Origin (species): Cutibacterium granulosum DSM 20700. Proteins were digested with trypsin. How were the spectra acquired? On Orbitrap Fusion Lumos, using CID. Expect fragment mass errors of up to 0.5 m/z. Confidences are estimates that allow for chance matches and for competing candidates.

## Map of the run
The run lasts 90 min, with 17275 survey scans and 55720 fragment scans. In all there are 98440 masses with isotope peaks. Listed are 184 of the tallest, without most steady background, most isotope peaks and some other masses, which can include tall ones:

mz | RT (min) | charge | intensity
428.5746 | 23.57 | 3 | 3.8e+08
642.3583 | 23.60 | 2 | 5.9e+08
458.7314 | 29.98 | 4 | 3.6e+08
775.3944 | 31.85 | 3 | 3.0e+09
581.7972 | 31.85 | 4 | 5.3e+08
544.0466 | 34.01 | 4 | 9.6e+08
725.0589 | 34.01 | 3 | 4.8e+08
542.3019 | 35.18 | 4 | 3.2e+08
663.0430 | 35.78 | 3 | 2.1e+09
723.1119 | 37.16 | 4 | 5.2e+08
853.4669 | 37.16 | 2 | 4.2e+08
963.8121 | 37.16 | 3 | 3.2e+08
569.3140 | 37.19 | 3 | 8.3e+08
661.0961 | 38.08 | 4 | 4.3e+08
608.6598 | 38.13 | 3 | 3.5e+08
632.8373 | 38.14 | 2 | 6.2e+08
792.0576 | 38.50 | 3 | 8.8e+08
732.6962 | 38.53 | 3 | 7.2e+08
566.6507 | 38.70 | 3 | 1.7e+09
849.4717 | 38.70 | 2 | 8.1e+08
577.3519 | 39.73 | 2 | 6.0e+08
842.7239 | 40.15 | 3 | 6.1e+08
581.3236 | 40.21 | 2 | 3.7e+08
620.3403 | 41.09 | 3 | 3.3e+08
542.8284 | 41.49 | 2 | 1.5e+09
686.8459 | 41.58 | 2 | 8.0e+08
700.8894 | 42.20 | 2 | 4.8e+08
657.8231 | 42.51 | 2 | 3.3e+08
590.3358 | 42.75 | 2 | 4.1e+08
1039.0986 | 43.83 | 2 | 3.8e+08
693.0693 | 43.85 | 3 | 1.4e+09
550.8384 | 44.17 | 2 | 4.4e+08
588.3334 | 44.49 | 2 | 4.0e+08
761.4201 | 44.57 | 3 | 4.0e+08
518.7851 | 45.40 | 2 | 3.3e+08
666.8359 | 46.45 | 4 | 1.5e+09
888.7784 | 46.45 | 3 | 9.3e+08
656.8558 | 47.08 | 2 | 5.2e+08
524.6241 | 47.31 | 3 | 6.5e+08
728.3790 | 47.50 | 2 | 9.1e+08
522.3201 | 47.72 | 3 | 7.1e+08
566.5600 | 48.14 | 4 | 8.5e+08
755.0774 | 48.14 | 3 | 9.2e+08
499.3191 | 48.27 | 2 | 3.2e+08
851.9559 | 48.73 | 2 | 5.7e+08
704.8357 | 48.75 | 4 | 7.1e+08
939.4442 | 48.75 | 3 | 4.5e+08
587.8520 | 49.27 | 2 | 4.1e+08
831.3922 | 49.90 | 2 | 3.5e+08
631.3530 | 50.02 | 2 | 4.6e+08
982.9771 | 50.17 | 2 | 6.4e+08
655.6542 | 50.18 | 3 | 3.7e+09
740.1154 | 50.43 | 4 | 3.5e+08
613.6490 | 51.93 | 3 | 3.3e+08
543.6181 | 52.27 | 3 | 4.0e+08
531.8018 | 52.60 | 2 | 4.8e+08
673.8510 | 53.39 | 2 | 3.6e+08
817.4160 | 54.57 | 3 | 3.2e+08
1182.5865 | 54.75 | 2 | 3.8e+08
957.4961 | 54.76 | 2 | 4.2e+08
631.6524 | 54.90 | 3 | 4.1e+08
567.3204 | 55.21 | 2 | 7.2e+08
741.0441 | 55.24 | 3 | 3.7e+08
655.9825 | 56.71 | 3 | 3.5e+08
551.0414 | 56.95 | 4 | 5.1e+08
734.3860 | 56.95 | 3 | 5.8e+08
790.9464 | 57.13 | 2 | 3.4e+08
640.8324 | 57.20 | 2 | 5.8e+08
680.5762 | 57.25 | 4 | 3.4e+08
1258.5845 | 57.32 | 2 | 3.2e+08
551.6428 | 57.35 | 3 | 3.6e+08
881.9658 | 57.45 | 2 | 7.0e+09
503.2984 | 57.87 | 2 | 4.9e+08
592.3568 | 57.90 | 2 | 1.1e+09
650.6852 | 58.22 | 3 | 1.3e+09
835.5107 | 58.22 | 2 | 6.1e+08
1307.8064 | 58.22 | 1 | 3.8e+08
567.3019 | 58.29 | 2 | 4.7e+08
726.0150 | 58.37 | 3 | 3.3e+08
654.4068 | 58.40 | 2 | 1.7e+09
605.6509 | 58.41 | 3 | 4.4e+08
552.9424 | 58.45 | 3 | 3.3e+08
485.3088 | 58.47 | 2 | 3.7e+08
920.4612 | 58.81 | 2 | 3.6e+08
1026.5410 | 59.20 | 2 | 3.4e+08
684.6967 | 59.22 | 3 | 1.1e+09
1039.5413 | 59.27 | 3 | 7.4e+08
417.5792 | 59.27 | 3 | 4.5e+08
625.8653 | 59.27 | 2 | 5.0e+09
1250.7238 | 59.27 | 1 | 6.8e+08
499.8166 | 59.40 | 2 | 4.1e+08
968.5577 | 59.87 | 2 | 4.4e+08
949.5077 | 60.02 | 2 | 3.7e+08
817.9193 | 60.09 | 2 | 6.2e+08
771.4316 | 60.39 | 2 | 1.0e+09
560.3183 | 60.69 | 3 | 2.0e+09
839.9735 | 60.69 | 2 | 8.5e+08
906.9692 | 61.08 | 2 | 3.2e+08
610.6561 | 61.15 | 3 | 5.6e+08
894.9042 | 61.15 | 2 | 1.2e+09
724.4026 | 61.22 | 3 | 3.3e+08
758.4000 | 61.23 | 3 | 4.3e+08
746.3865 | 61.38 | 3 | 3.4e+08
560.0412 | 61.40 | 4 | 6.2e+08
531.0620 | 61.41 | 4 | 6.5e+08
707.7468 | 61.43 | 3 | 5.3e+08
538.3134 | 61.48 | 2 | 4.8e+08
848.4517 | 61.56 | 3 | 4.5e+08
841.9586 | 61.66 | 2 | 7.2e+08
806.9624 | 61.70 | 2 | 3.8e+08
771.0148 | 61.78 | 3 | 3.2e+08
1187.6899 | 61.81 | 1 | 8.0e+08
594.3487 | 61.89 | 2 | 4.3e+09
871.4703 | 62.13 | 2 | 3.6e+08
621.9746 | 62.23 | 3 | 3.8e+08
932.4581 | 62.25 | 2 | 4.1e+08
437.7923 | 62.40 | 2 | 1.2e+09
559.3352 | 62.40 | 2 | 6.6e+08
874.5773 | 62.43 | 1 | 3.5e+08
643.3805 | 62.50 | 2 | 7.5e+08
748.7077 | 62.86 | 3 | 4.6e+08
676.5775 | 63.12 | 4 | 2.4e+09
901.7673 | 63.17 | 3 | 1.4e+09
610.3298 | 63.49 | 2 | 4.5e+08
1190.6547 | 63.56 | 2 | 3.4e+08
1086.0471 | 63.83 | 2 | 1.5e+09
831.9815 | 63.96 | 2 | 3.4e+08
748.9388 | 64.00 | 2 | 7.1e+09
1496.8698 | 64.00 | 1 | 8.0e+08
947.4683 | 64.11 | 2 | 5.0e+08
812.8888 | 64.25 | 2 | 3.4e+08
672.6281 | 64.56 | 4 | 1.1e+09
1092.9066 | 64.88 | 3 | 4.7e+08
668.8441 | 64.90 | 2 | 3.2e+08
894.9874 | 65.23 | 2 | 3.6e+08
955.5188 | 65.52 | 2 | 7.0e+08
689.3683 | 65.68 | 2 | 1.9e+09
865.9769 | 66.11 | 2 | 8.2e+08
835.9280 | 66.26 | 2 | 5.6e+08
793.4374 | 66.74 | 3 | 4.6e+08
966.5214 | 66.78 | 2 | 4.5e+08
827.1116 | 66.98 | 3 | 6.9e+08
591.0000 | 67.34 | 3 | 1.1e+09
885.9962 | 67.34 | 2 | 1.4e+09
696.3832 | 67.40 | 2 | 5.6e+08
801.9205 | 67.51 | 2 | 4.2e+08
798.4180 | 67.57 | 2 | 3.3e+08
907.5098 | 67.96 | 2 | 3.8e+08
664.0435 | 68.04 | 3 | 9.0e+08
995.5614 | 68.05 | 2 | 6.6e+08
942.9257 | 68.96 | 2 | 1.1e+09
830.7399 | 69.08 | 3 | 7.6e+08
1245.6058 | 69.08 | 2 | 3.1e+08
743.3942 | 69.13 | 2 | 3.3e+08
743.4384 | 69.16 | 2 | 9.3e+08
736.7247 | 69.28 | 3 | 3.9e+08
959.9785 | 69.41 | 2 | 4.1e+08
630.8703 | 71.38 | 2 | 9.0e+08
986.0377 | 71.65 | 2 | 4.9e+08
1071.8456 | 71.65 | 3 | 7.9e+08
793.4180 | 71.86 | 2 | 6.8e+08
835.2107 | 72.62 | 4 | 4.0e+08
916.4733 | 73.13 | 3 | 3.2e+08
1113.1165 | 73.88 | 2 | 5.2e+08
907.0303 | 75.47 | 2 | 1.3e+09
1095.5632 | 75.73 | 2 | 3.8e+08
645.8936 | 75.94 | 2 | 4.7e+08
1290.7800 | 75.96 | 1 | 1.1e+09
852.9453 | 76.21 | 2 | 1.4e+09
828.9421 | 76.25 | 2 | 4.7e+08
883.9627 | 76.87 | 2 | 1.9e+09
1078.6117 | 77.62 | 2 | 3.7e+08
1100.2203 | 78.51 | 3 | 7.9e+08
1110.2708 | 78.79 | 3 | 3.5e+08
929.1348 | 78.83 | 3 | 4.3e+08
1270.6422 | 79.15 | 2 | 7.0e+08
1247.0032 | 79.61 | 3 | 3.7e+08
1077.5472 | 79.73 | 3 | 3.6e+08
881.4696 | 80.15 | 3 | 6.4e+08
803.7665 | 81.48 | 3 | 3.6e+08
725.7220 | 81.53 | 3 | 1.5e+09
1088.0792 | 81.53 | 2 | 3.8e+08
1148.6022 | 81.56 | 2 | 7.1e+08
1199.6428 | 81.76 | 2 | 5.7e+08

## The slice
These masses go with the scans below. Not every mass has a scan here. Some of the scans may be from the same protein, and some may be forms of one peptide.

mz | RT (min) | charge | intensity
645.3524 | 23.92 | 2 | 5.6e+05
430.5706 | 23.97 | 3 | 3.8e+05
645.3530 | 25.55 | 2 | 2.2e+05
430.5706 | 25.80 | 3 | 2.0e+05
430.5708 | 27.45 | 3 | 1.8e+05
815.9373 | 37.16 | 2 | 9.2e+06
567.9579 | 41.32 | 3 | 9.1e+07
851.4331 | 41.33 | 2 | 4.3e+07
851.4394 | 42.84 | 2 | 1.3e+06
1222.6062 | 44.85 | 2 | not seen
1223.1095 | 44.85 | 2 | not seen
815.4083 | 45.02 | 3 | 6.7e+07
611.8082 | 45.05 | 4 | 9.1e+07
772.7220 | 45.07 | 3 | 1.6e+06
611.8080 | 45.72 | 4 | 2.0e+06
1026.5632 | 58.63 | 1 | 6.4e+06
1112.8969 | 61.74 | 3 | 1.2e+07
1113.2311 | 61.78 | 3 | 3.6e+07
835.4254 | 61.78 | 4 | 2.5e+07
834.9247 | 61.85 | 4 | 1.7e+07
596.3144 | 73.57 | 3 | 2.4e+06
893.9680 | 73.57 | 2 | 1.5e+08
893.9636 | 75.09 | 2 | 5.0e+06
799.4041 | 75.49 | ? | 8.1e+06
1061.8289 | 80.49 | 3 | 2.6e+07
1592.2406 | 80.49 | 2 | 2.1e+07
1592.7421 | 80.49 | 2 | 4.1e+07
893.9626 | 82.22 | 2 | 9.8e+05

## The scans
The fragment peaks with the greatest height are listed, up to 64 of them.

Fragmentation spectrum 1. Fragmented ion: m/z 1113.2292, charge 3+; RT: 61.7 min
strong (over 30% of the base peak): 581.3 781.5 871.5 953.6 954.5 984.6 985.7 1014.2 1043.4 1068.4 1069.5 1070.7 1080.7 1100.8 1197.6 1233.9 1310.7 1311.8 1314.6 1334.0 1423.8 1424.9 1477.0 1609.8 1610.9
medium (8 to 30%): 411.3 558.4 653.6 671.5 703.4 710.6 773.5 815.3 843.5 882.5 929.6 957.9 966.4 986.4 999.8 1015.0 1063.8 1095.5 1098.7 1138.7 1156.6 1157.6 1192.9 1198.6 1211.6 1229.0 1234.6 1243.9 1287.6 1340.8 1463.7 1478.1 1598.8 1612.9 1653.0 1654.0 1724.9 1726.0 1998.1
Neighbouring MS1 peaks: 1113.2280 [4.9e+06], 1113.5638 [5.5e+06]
Identified fragments: 411.3 y3, 581.3 y5, 710.6 y6, 781.5 y7, 882.5 y8, 953.6 y9, 1068.4 y10, 1197.6 y11, 1310.7 y12, 1423.8 y13, 1609.8 y15, 1724.9 y16, 1063.8 y20++, 1233.9 y23++, 1334.0 y25++, 558.4 b6, 671.5 b7, 871.5 b9, 984.6 b10, 1098.7 b11, 1211.6 b12, 1340.8 b13, 1612.9 b16, 957.9 b19++, 1014.2 b20++, 1192.9 b23++, 1314.6 b26++, 1463.7 b29++, 843.5 a9, 954.5 y9 M+1, 985.7 b10 M+1, 1069.5 y10 M+1, 1198.6 y11 M+1, 1311.8 y12 M+1, 1424.9 y13 M+1, 1610.9 y15 M+1, 1726.0 y16 M+1
Match: AADKGDITVINLEGSKDGEILEDATAEGITYK isolated at M+1 (confidence 0.98)

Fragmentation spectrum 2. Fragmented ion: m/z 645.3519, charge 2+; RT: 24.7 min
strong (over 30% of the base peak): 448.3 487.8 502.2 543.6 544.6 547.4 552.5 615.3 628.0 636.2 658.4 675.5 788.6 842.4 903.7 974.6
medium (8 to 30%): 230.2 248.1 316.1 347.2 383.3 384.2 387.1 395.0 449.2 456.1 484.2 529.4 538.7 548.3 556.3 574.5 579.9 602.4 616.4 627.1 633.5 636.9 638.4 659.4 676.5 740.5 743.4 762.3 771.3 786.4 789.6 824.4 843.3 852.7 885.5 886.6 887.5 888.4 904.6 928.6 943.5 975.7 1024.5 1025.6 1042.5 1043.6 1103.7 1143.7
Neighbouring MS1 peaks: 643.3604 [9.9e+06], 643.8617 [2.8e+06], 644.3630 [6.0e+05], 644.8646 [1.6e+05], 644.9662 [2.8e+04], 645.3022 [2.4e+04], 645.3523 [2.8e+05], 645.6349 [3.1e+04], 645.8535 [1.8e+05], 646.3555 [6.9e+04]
Identified fragments: 248.1 y2, 347.2 y3, 448.3 y4, 547.4 y5, 675.5 y6, 788.6 y7, 395.0 y7++, 903.7 y8, 974.6 y9, 487.8 y9++, 1103.7 y10, 552.5 y10++, 316.1 b3, 387.1 b4, 502.2 b5, 615.3 b6, 743.4 b7, 842.4 b8, 943.5 b9, 1042.5 b10, 1143.7 b11, 230.2 y2-H2O, 529.4 y5-H2O, 886.6 y8-NH3, 484.2 b5-H2O, 824.4 b8-H2O, 1024.5 b10-H2O, 636.2 prec-H2O++, 449.2 y4 M+1, 548.3 y5 M+1, 616.4 b6 M+1, 676.5 y6 M+1, 789.6 y7 M+1, 843.3 b8 M+1, 904.6 y8 M+1, 1043.6 b10 M+1
Match: GEEADIKVTVTK (confidence 0.99)

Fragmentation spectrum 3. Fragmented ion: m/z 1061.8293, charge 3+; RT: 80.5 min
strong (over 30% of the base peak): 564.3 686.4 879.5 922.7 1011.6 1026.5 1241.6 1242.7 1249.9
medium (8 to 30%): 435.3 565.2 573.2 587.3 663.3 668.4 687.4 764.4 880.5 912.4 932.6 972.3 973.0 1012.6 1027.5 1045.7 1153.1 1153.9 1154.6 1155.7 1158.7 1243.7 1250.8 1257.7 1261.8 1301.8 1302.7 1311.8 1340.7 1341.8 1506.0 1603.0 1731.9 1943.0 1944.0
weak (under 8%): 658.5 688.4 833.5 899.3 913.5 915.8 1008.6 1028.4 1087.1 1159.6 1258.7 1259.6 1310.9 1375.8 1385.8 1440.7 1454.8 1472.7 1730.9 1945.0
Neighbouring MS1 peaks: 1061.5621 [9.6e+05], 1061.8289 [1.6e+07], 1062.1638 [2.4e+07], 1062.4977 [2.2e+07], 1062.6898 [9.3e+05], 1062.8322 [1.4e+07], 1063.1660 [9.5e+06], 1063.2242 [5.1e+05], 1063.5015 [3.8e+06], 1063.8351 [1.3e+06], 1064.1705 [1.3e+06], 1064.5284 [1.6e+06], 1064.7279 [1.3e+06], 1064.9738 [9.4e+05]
Identified fragments: 435.3 y3, 564.3 y4, 663.3 y5, 764.4 y6, 879.5 y7, 1026.5 y8, 1154.6 y9, 1241.6 y10, 1340.7 y11, 1087.1 y18++, 1249.9 y21++, 573.2 b5, 686.4 b6, 912.4 b8, 1011.6 b9, 1730.9 b15, 922.7 b16++, 1943.0 b17, 972.3 b17++, 1153.1 b20++, 1310.9 b23++, 1008.6 y8-H2O, 668.4 b6-H2O, 1301.8 b23-H2O++, 658.5 a6, 565.2 y4 M+1, 687.4 b6 M+1, 880.5 y7 M+1, 1012.6 b9 M+1, 1027.5 y8 M+1, 1155.7 y9 M+1, 1242.7 y10 M+1, 1341.8 y11 M+1
Match: VSEQELPEVDEEFAQLVSQFDTVEEMR (confidence 0.99)

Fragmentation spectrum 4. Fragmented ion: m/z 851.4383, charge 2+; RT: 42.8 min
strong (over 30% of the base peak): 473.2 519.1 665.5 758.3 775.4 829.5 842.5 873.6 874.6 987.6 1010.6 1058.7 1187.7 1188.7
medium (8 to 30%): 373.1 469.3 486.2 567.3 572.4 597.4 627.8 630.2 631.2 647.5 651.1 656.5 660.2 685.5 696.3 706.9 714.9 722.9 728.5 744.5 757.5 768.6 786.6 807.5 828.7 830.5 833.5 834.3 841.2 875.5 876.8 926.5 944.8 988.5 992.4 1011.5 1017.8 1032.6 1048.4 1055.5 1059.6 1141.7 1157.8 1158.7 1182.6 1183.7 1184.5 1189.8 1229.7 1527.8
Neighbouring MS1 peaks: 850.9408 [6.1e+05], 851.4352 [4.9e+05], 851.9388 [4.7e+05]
Identified fragments: 473.2 y5, 572.4 y6, 685.5 y7, 786.6 y8, 873.6 y9, 1010.6 y10, 1157.8 y11, 630.2 y12++, 665.5 y13++, 722.9 y14++, 373.1 b4, 829.5 b8, 1229.7 b12, 1527.8 b16, 842.5 prec-H2O++, 830.5 b8 M+1, 1011.5 y10 M+1, 1158.7 y11 M+1
Match: AGEDATFHSTLVGGALR (confidence 0.90)

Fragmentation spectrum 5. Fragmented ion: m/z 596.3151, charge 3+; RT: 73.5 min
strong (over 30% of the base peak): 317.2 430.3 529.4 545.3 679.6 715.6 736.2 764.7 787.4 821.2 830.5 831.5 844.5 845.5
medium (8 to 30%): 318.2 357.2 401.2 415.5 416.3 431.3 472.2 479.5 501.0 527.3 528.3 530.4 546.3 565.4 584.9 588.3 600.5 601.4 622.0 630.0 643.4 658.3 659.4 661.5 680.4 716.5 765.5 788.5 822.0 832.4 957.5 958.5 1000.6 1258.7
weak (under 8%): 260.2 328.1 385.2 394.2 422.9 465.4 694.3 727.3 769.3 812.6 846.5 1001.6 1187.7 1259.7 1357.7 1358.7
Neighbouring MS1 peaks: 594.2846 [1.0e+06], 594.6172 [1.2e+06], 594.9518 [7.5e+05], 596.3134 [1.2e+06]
Identified fragments: 260.2 y2, 317.2 y3, 430.3 y4, 529.4 y5, 600.5 y6, 715.6 y7, 830.5 y8, 472.2 y9++, 1000.6 y10, 501.0 y10++, 565.4 y11++, 622.0 y12++, 357.2 b4, 545.3 b6, 658.3 b7, 787.4 b8, 394.2 b8++, 422.9 b9++, 957.5 b10, 479.5 b10++, 1187.7 b12, 1258.7 b13, 630.0 b13++, 1357.7 b14, 679.6 b14++, 736.2 b15++, 764.7 b16++, 821.2 b17++, 527.3 b6-H2O, 769.3 b8-H2O, 844.5 b9 or y17++, 431.3 y4 M+1, 530.4 y5 M+1, 546.3 b6 M+1, 601.4 y6 M+1, 659.4 b7 M+1, 716.5 y7 M+1, 788.5 b8 M+1, 831.5 y8 M+1, 958.5 b10 M+1, 1001.6 y10 M+1, 1259.7 b13 M+1, 1358.7 b14 M+1
Match: VGAEGMLEGLDDAVIGLK (confidence 0.99)

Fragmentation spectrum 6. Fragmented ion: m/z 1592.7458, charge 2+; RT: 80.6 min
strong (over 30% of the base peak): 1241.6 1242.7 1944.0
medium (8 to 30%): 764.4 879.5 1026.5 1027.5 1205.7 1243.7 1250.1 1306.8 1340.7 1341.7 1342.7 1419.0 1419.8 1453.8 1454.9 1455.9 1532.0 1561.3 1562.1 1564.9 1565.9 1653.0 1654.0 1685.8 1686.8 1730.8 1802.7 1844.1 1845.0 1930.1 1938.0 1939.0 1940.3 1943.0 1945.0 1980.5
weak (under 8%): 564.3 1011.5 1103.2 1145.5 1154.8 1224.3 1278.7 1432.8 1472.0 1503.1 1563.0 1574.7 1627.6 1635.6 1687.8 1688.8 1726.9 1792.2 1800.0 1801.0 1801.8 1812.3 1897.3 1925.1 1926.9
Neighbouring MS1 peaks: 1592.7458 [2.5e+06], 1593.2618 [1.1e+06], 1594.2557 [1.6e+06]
Identified fragments: 564.3 y4, 764.4 y6, 879.5 y7, 1026.5 y8, 1154.8 y9, 1241.6 y10, 1340.7 y11, 1453.8 y12, 1653.0 y14, 1800.0 y15, 1011.5 b9, 1730.8 b15, 1943.0 b17, 1564.9 y13-NH3, 1925.1 b17-H2O, 1027.5 y8 M+1, 1242.7 y10 M+1, 1341.7 y11 M+1, 1454.9 y12 M+1, 1565.9 y13-NH3 M+1, 1654.0 y14 M+1, 1801.0 y15 M+1, 1944.0 b17 M+1
Match: VSEQELPEVDEEFAQLVSQFDTVEEMR isolated at M+1 (confidence 0.80); or VSEQELPEVDEEFAQLVSQ(deam)FDTVEEMR (confidence 0.05)
A deamidated peptide is hard to tell from a heavier isotope of the unmodified one.

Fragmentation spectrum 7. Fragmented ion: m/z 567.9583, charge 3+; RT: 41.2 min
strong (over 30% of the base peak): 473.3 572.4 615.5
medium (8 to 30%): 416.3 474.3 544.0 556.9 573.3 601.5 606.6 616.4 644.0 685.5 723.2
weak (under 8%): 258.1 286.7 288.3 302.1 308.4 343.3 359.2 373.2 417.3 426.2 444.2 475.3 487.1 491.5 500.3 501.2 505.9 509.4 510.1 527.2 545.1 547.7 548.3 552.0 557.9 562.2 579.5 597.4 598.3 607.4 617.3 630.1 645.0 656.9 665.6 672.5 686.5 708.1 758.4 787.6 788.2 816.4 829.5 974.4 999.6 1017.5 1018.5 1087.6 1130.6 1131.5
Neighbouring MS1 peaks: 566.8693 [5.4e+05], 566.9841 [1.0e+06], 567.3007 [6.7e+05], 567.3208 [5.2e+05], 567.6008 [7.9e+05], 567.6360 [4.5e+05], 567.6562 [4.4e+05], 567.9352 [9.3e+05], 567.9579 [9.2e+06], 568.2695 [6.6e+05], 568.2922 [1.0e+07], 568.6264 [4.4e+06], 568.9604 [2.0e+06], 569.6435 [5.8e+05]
The same neutral mass as scan 4, at another charge, but 2 min earlier. The peaks in common include that scan's b4, y5, y6, y7, y12++, y13++ and y14++.
Identified fragments: 288.3 y2, 359.2 y3, 416.3 y4, 473.3 y5, 572.4 y6, 286.7 y6++, 685.5 y7, 505.9 y10++, 579.5 y11++, 630.1 y12++, 665.6 y13++, 723.2 y14++, 258.1 b3, 373.2 b4, 444.2 b5, 1017.5 b10, 509.4 b10++, 1130.6 b11, 615.5 b12++, 644.0 b13++, 672.5 b14++, 527.2 b6-H2O, 500.3 b10-H2O++, 556.9 b11-H2O++, 606.6 b12-H2O++, 417.3 y4 M+1, 474.3 y5 M+1, 573.3 y6 M+1, 686.5 y7 M+1, 1018.5 b10 M+1, 1131.5 b11 M+1
Match: AGEDATFHSTLVGGALR (confidence 0.99)

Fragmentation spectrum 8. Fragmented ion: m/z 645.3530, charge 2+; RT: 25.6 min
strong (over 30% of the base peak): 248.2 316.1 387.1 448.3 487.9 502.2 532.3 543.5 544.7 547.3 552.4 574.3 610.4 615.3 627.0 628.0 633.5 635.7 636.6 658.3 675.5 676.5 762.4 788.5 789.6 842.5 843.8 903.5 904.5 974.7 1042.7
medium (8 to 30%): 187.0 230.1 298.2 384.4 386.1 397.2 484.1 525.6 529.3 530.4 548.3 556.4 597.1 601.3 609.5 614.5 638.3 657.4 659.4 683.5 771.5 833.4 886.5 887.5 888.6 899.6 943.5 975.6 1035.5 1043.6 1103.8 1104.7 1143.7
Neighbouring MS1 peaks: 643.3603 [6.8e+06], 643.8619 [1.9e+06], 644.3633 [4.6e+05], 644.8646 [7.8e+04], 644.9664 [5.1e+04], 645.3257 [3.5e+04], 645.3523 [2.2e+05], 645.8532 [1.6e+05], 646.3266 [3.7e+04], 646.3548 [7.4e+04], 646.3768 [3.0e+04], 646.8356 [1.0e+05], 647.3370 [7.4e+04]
Same precursor as scan 2. Shared peaks include that scan's y5, y6, y7, y8, y9, y9++, y10 and y10++.
Identified fragments: 248.2 y2, 448.3 y4, 547.3 y5, 675.5 y6, 788.5 y7, 903.5 y8, 974.7 y9, 487.9 y9++, 1103.8 y10, 552.4 y10++, 187.0 b2, 316.1 b3, 387.1 b4, 502.2 b5, 615.3 b6, 842.5 b8, 943.5 b9, 1143.7 b11, 230.1 y2-H2O, 529.3 y5-H2O, 530.4 y5-NH3, 771.5 y7-NH3, 298.2 b3-H2O, 484.1 b5-H2O, 636.6 prec-H2O++, 548.3 y5 M+1, 676.5 y6 M+1, 789.6 y7 M+1, 904.5 y8 M+1, 975.6 y9 M+1, 1104.7 y10 M+1
Match: GEEADIKVTVTK (confidence 0.99)

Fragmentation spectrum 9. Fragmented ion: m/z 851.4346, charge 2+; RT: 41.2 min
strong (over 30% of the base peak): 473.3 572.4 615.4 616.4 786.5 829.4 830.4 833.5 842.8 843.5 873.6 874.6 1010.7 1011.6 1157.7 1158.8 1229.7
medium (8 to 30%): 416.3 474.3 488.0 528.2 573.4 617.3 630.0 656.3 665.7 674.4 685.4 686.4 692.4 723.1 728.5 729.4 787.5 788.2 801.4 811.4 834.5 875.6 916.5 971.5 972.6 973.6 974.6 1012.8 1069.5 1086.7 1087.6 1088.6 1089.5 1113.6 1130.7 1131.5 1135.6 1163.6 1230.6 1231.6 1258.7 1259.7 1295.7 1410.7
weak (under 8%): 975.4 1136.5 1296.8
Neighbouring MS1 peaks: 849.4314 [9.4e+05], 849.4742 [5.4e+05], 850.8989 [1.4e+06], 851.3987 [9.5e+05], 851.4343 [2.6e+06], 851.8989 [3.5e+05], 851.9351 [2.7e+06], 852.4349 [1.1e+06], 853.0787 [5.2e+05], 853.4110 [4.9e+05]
Same neutral mass as scan 7, in a different charge state and at about the same time. Recurring here: scan 7's b11, b12++, y4, y5, y6, y7, y12++ and y14++.
Identified fragments: 416.3 y4, 473.3 y5, 572.4 y6, 685.4 y7, 786.5 y8, 873.6 y9, 1010.7 y10, 1157.7 y11, 1258.7 y12, 630.0 y12++, 723.1 y14++, 692.4 b7, 829.4 b8, 916.5 b9, 1130.7 b11, 1229.7 b12, 615.4 b12++, 674.4 b7-H2O, 811.4 b8-H2O, 801.4 a8, 842.8 prec-H2O++, 474.3 y5 M+1, 573.4 y6 M+1, 686.4 y7 M+1, 787.5 y8 M+1, 830.4 b8 M+1, 874.6 y9 M+1, 1011.6 y10 M+1, 1131.5 b11 M+1, 1230.6 b12 M+1, 1259.7 y12 M+1
Match: AGEDATFHSTLVGGALR (confidence 0.99)

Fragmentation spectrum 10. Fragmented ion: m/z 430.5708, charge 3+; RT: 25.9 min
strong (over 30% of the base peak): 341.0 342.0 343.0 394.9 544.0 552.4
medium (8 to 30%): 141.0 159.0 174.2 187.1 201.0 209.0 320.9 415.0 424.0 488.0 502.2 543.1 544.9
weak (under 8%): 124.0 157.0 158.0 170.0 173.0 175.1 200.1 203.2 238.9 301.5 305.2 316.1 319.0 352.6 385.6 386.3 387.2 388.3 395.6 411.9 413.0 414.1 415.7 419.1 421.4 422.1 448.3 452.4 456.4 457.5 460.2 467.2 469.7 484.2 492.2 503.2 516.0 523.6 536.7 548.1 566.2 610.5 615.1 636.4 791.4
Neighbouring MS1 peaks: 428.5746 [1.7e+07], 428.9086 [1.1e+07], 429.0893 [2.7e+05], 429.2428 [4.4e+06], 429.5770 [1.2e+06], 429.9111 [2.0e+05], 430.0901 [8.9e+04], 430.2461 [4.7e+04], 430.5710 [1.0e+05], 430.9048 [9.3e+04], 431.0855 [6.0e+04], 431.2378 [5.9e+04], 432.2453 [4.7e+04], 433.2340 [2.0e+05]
The same neutral mass as scan 8, in a different charge state and at about the same time. The peaks in common include scan 8's b2, b3, b4, b5, y4, y9++ and y10++.
Identified fragments: 174.2 y3++, 448.3 y4, 394.9 y7++, 452.4 y8++, 488.0 y9++, 552.4 y10++, 187.1 b2, 316.1 b3, 387.2 b4, 502.2 b5, 484.2 b5-H2O, 159.0 a2, 503.2 b5 M+1
Match: GEEADIKVTVTK (confidence 0.99)

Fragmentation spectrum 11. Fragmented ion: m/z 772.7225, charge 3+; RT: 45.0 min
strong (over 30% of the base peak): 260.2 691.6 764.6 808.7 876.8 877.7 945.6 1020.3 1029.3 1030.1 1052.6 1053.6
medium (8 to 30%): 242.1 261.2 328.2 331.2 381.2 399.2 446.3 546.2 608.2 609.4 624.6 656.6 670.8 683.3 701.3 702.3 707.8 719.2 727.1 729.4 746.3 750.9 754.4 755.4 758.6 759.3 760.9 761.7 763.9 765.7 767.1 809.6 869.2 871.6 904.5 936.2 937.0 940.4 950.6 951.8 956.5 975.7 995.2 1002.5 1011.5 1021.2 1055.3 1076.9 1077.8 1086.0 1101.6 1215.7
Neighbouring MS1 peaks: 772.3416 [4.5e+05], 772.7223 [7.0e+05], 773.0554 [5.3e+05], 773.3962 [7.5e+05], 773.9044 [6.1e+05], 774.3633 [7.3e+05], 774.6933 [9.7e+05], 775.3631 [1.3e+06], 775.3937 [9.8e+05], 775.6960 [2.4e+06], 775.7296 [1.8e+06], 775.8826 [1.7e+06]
Identified fragments: 260.2 y2, 446.3 y4, 1215.7 y12, 764.6 y15++, 808.7 y16++, 876.8 y17++, 950.6 y18++, 701.3 b6, 1002.5 b9, 871.6 b17++, 936.2 b18++, 624.6 b18+++, 1029.3 b20++, 242.1 y2-H2O, 399.2 b4-H2O, 546.2 b5-H2O, 683.3 b6-H2O, 608.2 b12++ or y12++, 691.6 y20+++ or b14-H2O++, 1101.6 y10 or b10, 767.1 prec-H2O+++, 702.3 b6 M+1
Match: EDATFHSTLVGGALRGEEADIK (confidence 0.99)

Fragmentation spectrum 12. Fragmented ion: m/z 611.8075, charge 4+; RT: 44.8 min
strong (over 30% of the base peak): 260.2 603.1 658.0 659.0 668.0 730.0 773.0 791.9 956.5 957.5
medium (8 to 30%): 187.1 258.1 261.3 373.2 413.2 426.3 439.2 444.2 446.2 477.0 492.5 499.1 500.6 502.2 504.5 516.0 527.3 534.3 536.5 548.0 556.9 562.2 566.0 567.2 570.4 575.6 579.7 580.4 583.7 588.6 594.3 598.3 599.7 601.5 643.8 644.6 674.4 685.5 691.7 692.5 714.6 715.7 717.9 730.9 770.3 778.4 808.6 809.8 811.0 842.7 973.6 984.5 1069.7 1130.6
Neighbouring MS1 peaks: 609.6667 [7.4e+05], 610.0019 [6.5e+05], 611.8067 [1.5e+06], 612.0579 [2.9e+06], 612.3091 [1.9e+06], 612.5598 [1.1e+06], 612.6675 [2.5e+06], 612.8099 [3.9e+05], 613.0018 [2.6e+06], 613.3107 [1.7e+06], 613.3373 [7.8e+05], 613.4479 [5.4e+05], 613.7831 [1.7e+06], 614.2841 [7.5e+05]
Compared with scan 11, this peptide measures about 128.06 Da heavier. The two peak together, so the shorter may have broken off the longer in the ion source. Recurring here: that scan's y2, y4 and y16++. Moved by the same mass: scan 11's b9 to 1130.6 (b11 here).
Identified fragments: 260.2 y2, 446.2 y4, 516.0 y9++, 658.0 y13++, 439.2 y13+++, 714.6 y14++, 808.6 y16++, 668.0 y19+++, 730.0 y21+++, 773.0 y22+++, 791.9 y23+++, 258.1 b3, 373.2 b4, 444.2 b5, 1130.6 b11, 566.0 b11++, 643.8 b13++, 842.7 b17++, 562.2 b17+++, 527.3 b6-H2O
Match: AGEDATFHSTLVGGALRGEEADIK (confidence 0.99)

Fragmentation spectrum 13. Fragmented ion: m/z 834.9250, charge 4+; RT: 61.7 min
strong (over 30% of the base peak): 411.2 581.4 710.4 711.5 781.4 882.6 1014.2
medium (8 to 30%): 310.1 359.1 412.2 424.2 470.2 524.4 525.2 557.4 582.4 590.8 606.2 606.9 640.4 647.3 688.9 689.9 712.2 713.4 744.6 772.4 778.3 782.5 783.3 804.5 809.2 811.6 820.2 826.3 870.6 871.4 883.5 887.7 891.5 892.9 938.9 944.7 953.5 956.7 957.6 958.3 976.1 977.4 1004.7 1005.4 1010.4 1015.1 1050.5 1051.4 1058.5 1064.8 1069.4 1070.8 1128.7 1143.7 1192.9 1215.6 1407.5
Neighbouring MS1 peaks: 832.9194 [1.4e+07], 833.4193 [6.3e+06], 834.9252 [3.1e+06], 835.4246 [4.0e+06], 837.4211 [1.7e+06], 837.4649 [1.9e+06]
Identified fragments: 310.1 y2, 411.2 y3, 524.4 y4, 581.4 y5, 710.4 y6, 781.4 y7, 882.6 y8, 953.5 y9, 772.4 b8, 892.9 b18++, 957.6 b19++, 1014.2 b20++, 1070.8 b21++, 1192.9 b23++, 1407.5 b28++, 1050.5 y10-H2O, 412.2 y3 M+1, 525.2 y4 M+1, 582.4 y5 M+1, 711.5 y6 M+1, 782.5 y7 M+1, 883.5 y8 M+1
Match: AADKGDITVINLEGSKDGEILEDATAEGITYK (confidence 0.99)

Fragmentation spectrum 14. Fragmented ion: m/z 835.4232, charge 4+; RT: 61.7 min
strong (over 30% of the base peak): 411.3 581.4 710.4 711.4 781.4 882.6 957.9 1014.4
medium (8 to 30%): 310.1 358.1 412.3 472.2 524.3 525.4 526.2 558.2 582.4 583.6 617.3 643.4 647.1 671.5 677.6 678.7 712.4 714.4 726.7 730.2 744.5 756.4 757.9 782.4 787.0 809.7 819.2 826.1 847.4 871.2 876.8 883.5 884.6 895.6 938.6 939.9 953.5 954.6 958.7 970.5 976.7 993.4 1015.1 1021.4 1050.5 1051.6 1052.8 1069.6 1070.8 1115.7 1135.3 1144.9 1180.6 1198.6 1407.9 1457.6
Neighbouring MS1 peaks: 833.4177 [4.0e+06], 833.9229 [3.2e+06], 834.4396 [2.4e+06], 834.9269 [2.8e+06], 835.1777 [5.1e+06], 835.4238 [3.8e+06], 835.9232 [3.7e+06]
Identified fragments: 310.1 y2, 411.3 y3, 524.3 y4, 581.4 y5, 710.4 y6, 781.4 y7, 882.6 y8, 953.5 y9, 970.5 y18++, 558.2 b6, 957.9 b19++, 1014.4 b20++, 1407.9 b28++, 1050.5 y10-H2O, 1180.6 y11-NH3, 412.3 y3 M+1, 582.4 y5 M+1, 711.4 y6 M+1, 782.4 y7 M+1, 883.5 y8 M+1, 954.6 y9 M+1, 1051.6 y10-H2O M+1
Match: AADKGDITVIN(deam)LEGSKDGEILEDATAEGITYK isolated at M+1 (confidence 0.75); or AADKGDITVINLEGSKDGEILEDATAEGITYK isolated at M+2 (confidence 0.15)
A deamidated peptide is hard to tell from a heavier isotope of the unmodified one.

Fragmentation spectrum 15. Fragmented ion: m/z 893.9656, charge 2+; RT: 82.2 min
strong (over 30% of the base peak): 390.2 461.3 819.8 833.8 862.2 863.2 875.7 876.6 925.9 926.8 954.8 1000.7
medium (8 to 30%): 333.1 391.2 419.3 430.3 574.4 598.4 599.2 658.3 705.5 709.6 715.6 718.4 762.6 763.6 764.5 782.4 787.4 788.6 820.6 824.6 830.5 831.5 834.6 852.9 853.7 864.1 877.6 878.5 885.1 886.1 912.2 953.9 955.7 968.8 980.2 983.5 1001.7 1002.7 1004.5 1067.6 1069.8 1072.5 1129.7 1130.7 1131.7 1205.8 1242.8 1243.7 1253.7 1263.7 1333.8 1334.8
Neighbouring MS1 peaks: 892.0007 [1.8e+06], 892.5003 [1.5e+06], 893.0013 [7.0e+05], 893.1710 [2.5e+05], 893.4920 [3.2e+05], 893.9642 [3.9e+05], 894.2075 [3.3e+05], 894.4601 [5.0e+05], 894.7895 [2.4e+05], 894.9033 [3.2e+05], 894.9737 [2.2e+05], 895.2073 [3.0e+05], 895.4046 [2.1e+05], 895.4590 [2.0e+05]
The same neutral mass as scan 5, at another charge, but 9 min later. The peaks in common include that scan's b7, b8, y4, y7, y8 and y10.
Identified fragments: 430.3 y4, 715.6 y7, 830.5 y8, 1000.7 y10, 1129.7 y11, 1242.8 y12, 658.3 b7, 787.4 b8, 1072.5 b11, 885.1 prec-H2O++, 831.5 y8 M+1, 1001.7 y10 M+1, 1130.7 y11 M+1
Match: VGAEGMLEGLDDAVIGLK (confidence 0.90)

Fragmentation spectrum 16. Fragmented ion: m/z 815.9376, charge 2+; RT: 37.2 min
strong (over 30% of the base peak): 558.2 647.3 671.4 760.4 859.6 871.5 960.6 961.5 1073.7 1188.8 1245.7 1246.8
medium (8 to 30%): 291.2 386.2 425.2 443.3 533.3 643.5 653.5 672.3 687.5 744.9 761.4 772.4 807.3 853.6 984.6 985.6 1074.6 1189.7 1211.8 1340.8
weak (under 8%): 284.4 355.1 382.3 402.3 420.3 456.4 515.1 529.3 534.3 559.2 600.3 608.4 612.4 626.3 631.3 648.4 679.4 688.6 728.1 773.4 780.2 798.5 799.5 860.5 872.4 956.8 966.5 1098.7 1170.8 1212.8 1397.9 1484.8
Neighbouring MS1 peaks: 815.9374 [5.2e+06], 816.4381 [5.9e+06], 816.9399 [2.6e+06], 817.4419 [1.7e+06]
Identified fragments: 291.2 y3, 420.3 y4, 533.3 y5, 647.3 y6, 760.4 y7, 859.6 y8, 960.6 y9, 1073.7 y10, 1188.8 y11, 1245.7 y12, 687.5 y13++, 744.9 y14++, 386.2 b4, 443.3 b5, 558.2 b6, 671.4 b7, 772.4 b8, 871.5 b9, 984.6 b10, 1098.7 b11, 1211.8 b12, 1340.8 b13, 1397.9 b14, 1484.8 b15, 402.3 y4-H2O, 1170.8 y11-H2O, 425.2 b5-H2O, 653.5 b7-H2O, 853.6 b9-H2O, 966.5 b10-H2O, 643.5 a7, 559.2 b6 M+1, 648.4 y6 M+1, 672.3 b7 M+1, 761.4 y7 M+1, 773.4 b8 M+1, 860.5 y8 M+1, 872.4 b9 M+1, 961.5 y9 M+1, 985.6 b10 M+1, 1074.6 y10 M+1, 1189.7 y11 M+1, 1212.8 b12 M+1, 1246.8 y12 M+1
Match: AADKGDITVINLEGSK (confidence 0.99)

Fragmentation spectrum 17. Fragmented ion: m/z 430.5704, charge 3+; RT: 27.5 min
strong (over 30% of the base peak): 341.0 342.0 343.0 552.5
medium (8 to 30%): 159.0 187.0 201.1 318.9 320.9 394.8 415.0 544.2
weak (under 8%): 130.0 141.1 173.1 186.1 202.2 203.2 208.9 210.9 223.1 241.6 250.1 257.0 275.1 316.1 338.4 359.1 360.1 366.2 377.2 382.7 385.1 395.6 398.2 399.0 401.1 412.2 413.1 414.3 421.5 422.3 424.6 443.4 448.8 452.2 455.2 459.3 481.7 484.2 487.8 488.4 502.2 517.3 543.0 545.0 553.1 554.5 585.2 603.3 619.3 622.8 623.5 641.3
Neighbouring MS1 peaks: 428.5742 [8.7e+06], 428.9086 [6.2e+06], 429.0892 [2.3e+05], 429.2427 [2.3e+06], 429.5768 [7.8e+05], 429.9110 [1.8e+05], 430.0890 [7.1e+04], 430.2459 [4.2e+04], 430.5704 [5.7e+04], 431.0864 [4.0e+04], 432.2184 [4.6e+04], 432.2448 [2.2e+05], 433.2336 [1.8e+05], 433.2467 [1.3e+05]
The same neutral mass as scan 2, in a different charge state, but 3 min later. The peaks in common include that scan's b3, b5, y7++ and y10++.
Identified fragments: 394.8 y7++, 552.5 y10++, 187.0 b2, 316.1 b3, 502.2 b5, 159.0 a2
Match: GEEADIKVTVTK (confidence 0.95)

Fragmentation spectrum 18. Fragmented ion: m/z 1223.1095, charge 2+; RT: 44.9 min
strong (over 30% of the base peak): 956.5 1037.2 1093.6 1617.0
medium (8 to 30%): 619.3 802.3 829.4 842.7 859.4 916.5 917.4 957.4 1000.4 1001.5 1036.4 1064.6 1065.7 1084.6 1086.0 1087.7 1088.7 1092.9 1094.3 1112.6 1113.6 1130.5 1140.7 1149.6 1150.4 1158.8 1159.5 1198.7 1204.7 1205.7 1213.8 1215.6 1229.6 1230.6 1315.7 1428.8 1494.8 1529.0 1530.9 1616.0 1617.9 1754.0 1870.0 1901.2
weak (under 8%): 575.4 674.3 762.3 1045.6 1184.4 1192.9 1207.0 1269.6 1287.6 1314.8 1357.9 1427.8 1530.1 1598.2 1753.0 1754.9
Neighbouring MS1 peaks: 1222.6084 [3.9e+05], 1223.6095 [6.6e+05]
Identified fragments: 575.4 y5, 1215.6 y12, 1314.8 y13, 1427.8 y14, 1529.0 y15, 1616.0 y16, 1753.0 y17, 829.4 b8, 916.5 b9, 1130.5 b11, 1229.6 b12, 842.7 b17++, 1870.0 b19, 1198.7 y12-NH3, 674.3 b7-H2O, 1112.6 b11-H2O, 1269.6 b13-NH3, 1149.6 b23++ or y22-H2O++, 1158.8 y11 or y22++, 1213.8 prec-H2O++, 1113.6 b11-H2O M+1, 1230.6 b12 M+1, 1530.1 y15 M+1, 1617.0 y16 M+1
Match: AGEDATFHSTLVGGALRGEEADIK isolated at M+1 (confidence 0.99)

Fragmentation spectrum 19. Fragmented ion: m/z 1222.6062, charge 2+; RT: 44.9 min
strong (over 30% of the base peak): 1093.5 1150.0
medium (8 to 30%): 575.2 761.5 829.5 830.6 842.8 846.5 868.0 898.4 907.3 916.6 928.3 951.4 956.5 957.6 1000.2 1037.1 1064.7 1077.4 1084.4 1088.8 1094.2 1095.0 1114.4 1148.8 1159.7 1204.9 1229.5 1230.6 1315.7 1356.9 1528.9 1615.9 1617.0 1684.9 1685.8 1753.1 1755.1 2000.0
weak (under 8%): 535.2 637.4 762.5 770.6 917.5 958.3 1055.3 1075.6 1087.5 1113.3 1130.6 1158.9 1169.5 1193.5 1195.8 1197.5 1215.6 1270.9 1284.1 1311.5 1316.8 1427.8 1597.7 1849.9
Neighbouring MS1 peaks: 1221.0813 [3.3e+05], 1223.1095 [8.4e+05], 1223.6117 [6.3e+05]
Against scan 11, the neutral mass is about 128.05 Da heavier. Recurring here: scan 11's y12. Moved by the same mass, divided by the ion's charge: that scan's b6 to 829.5 (b8 here), b9 to 1130.6 (b11 here), b18++ to 1000.2 (b20++ here), b20++ to 1093.5 (b22++ here).
Identified fragments: 575.2 y5, 761.5 y7, 1215.6 y12, 1427.8 y14, 1528.9 y15, 1615.9 y16, 1753.1 y17, 1094.2 y21++, 829.5 b8, 916.6 b9, 1130.6 b11, 1229.5 b12, 842.8 b17++, 1000.2 b20++, 1093.5 b22++, 898.4 b9-H2O, 1315.7 a14, 1150.0 b23++ or y22-H2O++, 762.5 y7 M+1
Match: AGEDATFHSTLVGGALRGEEADIK (confidence 0.99)

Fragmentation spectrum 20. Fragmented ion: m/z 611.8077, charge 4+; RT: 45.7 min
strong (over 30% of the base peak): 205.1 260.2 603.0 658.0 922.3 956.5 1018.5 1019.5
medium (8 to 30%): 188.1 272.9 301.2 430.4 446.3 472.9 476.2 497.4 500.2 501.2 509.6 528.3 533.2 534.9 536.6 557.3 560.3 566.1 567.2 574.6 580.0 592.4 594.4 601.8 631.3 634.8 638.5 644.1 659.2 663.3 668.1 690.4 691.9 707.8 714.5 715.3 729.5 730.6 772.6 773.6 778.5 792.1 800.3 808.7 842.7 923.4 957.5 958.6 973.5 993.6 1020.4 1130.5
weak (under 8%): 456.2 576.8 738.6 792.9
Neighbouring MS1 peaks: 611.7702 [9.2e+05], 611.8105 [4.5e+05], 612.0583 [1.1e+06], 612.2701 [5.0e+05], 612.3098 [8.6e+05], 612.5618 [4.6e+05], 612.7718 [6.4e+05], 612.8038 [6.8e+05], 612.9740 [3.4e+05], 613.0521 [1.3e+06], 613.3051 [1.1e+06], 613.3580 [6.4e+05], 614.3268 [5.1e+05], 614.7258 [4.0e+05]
The same precursor as scan 12. Recurring here: that scan's b11++, b13++, b17++, y2, y4, y13++, y14++ and y16++.
Identified fragments: 260.2 y2, 446.3 y4, 580.0 y11++, 658.0 y13++, 714.5 y14++, 808.7 y16++, 1130.5 b11, 566.1 b11++, 644.1 b13++, 707.8 b15++, 842.7 b17++, 557.3 y5-H2O, 663.3 b14-H2O++
Match: AGEDATFHSTLVGGALRGEEADIK (confidence 0.99)

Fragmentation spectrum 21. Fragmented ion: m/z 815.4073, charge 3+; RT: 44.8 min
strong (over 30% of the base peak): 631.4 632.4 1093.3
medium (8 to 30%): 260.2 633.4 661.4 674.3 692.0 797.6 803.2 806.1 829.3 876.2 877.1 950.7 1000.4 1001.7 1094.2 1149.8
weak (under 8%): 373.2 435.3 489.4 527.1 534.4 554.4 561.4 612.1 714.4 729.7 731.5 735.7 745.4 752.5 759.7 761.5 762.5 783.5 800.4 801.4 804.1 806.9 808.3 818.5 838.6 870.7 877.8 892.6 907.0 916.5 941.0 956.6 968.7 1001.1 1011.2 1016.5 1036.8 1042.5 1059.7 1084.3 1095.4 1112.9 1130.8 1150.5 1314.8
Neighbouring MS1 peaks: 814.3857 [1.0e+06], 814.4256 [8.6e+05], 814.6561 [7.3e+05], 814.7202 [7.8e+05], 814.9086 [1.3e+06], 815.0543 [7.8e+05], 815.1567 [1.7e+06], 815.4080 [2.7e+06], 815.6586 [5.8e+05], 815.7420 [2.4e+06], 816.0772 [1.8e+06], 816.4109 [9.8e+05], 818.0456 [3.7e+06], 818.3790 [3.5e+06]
Same neutral mass as scan 12, at another charge and at about the same time. Shared peaks include that scan's b4, y2, y14++ and y16++.
Identified fragments: 260.2 y2, 761.5 y7, 1314.8 y13, 714.4 y14++, 808.3 y16++, 877.1 y17++, 950.7 y18++, 1001.1 y19++, 1036.8 y20++, 373.2 b4, 829.3 b8, 916.5 b9, 1093.3 b22++, 527.1 b6-H2O, 674.3 b7-H2O, 1000.4 b20++ or b10-NH3, 1149.8 b23++ or y22-H2O++
Match: AGEDATFHSTLVGGALRGEEADIK (confidence 0.99)

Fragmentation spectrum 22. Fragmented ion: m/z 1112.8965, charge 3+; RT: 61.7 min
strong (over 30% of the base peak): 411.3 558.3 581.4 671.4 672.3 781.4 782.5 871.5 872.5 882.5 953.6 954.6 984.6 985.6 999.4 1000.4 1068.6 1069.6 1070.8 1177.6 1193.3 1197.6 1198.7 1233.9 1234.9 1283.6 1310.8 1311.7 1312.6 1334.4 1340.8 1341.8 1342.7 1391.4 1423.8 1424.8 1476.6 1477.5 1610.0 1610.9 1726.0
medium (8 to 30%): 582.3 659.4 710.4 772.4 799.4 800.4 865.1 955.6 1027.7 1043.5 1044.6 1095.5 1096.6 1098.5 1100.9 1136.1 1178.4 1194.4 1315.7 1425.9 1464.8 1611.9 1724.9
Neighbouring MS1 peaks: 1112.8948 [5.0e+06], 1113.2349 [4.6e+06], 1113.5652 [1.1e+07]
The same neutral mass as scan 13, at another charge and at about the same time. Shared peaks include that scan's b8, y3, y5, y6, y7, y8 and y9.
Identified fragments: 411.3 y3, 581.4 y5, 710.4 y6, 781.4 y7, 882.5 y8, 953.6 y9, 1068.6 y10, 1197.6 y11, 1310.8 y12, 1423.8 y13, 1610.0 y15, 1724.9 y16, 999.4 y19++, 1233.9 y23++, 1283.6 y24++, 1476.6 y28++, 558.3 b6, 671.4 b7, 772.4 b8, 871.5 b9, 984.6 b10, 1098.5 b11, 1340.8 b13, 582.3 y5 M+1, 672.3 b7 M+1, 954.6 y9 M+1, 985.6 b10 M+1, 1069.6 y10 M+1, 1198.7 y11 M+1, 1311.7 y12 M+1, 1424.8 y13 M+1, 1610.9 y15 M+1
Match: AADKGDITVINLEGSKDGEILEDATAEGITYK (confidence 0.99)

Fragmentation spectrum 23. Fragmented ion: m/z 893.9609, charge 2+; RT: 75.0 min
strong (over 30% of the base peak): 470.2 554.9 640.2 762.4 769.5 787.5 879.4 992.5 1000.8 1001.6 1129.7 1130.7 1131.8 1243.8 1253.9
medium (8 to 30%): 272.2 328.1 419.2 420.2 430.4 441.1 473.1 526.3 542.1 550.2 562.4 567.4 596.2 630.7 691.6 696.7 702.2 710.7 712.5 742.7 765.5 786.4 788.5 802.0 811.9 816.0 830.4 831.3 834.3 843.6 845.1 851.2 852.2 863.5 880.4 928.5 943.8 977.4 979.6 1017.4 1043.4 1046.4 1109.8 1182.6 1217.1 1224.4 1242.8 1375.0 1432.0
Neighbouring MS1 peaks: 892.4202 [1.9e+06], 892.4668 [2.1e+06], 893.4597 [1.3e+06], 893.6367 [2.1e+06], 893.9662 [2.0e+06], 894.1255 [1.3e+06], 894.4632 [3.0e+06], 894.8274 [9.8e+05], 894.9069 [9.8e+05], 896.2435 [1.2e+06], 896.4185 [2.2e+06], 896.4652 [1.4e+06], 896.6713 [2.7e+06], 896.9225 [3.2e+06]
Same precursor as scan 15, but 7 min earlier. The peaks in common include scan 15's b8, y4, y8, y10, y11 and y12.
Identified fragments: 430.4 y4, 830.4 y8, 943.8 y9, 1000.8 y10, 1129.7 y11, 1242.8 y12, 816.0 y16++, 787.5 b8, 769.5 b8-H2O, 788.5 b8 M+1, 831.3 y8 M+1, 1001.6 y10 M+1, 1130.7 y11 M+1
Match: VGAEGMLEGLDDAVIGLK (confidence 0.90)

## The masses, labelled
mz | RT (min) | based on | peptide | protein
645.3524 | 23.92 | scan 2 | GEEADIKVTVTK | tig
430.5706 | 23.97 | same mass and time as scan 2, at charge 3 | GEEADIKVTVTK | tig
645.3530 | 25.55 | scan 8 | GEEADIKVTVTK | tig
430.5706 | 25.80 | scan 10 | GEEADIKVTVTK | tig
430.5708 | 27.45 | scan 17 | GEEADIKVTVTK | tig
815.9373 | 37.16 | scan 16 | AADKGDITVINLEGSK | tig
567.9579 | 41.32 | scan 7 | AGEDATFHSTLVGGALR | tig
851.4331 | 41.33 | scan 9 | AGEDATFHSTLVGGALR | tig
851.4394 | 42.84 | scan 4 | AGEDATFHSTLVGGALR | tig
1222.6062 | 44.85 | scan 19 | AGEDATFHSTLVGGALRGEEADIK | tig
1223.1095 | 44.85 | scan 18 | AGEDATFHSTLVGGALRGEEADIK isolated at M+1 | tig
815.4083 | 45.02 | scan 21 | AGEDATFHSTLVGGALRGEEADIK | tig
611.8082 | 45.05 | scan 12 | AGEDATFHSTLVGGALRGEEADIK | tig
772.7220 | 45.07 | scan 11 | EDATFHSTLVGGALRGEEADIK | tig
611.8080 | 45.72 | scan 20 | AGEDATFHSTLVGGALRGEEADIK | tig
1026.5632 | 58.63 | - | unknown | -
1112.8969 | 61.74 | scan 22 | AADKGDITVINLEGSKDGEILEDATAEGITYK | tig
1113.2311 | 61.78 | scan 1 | AADKGDITVINLEGSKDGEILEDATAEGITYK isolated at M+1 | tig
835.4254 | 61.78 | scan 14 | AADKGDITVIN(deam)LEGSKDGEILEDATAEGITYK isolated at M+1 (uncertain) | tig
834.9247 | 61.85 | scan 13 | AADKGDITVINLEGSKDGEILEDATAEGITYK | tig
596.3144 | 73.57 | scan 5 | VGAEGMLEGLDDAVIGLK | tig
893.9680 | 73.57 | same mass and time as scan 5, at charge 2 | VGAEGMLEGLDDAVIGLK | tig
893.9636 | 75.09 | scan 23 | VGAEGMLEGLDDAVIGLK | tig
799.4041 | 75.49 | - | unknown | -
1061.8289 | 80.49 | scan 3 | VSEQELPEVDEEFAQLVSQFDTVEEMR | tig
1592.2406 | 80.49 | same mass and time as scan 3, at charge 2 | VSEQELPEVDEEFAQLVSQFDTVEEMR | tig
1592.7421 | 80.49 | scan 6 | VSEQELPEVDEEFAQLVSQFDTVEEMR isolated at M+1 (uncertain) | tig
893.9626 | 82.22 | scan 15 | VGAEGMLEGLDDAVIGLK | tig

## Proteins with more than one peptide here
- Scans 1, 2, 3, 4, 5, 6, 7, 8, 9, 10, 11, 12, 13, 14, 15, 16, 17, 18, 19, 20, 21, 22 and 23: 8 peptides of Trigger factor (tig, U1FFQ4). These scans cover residues 158-263 of its 520 residues.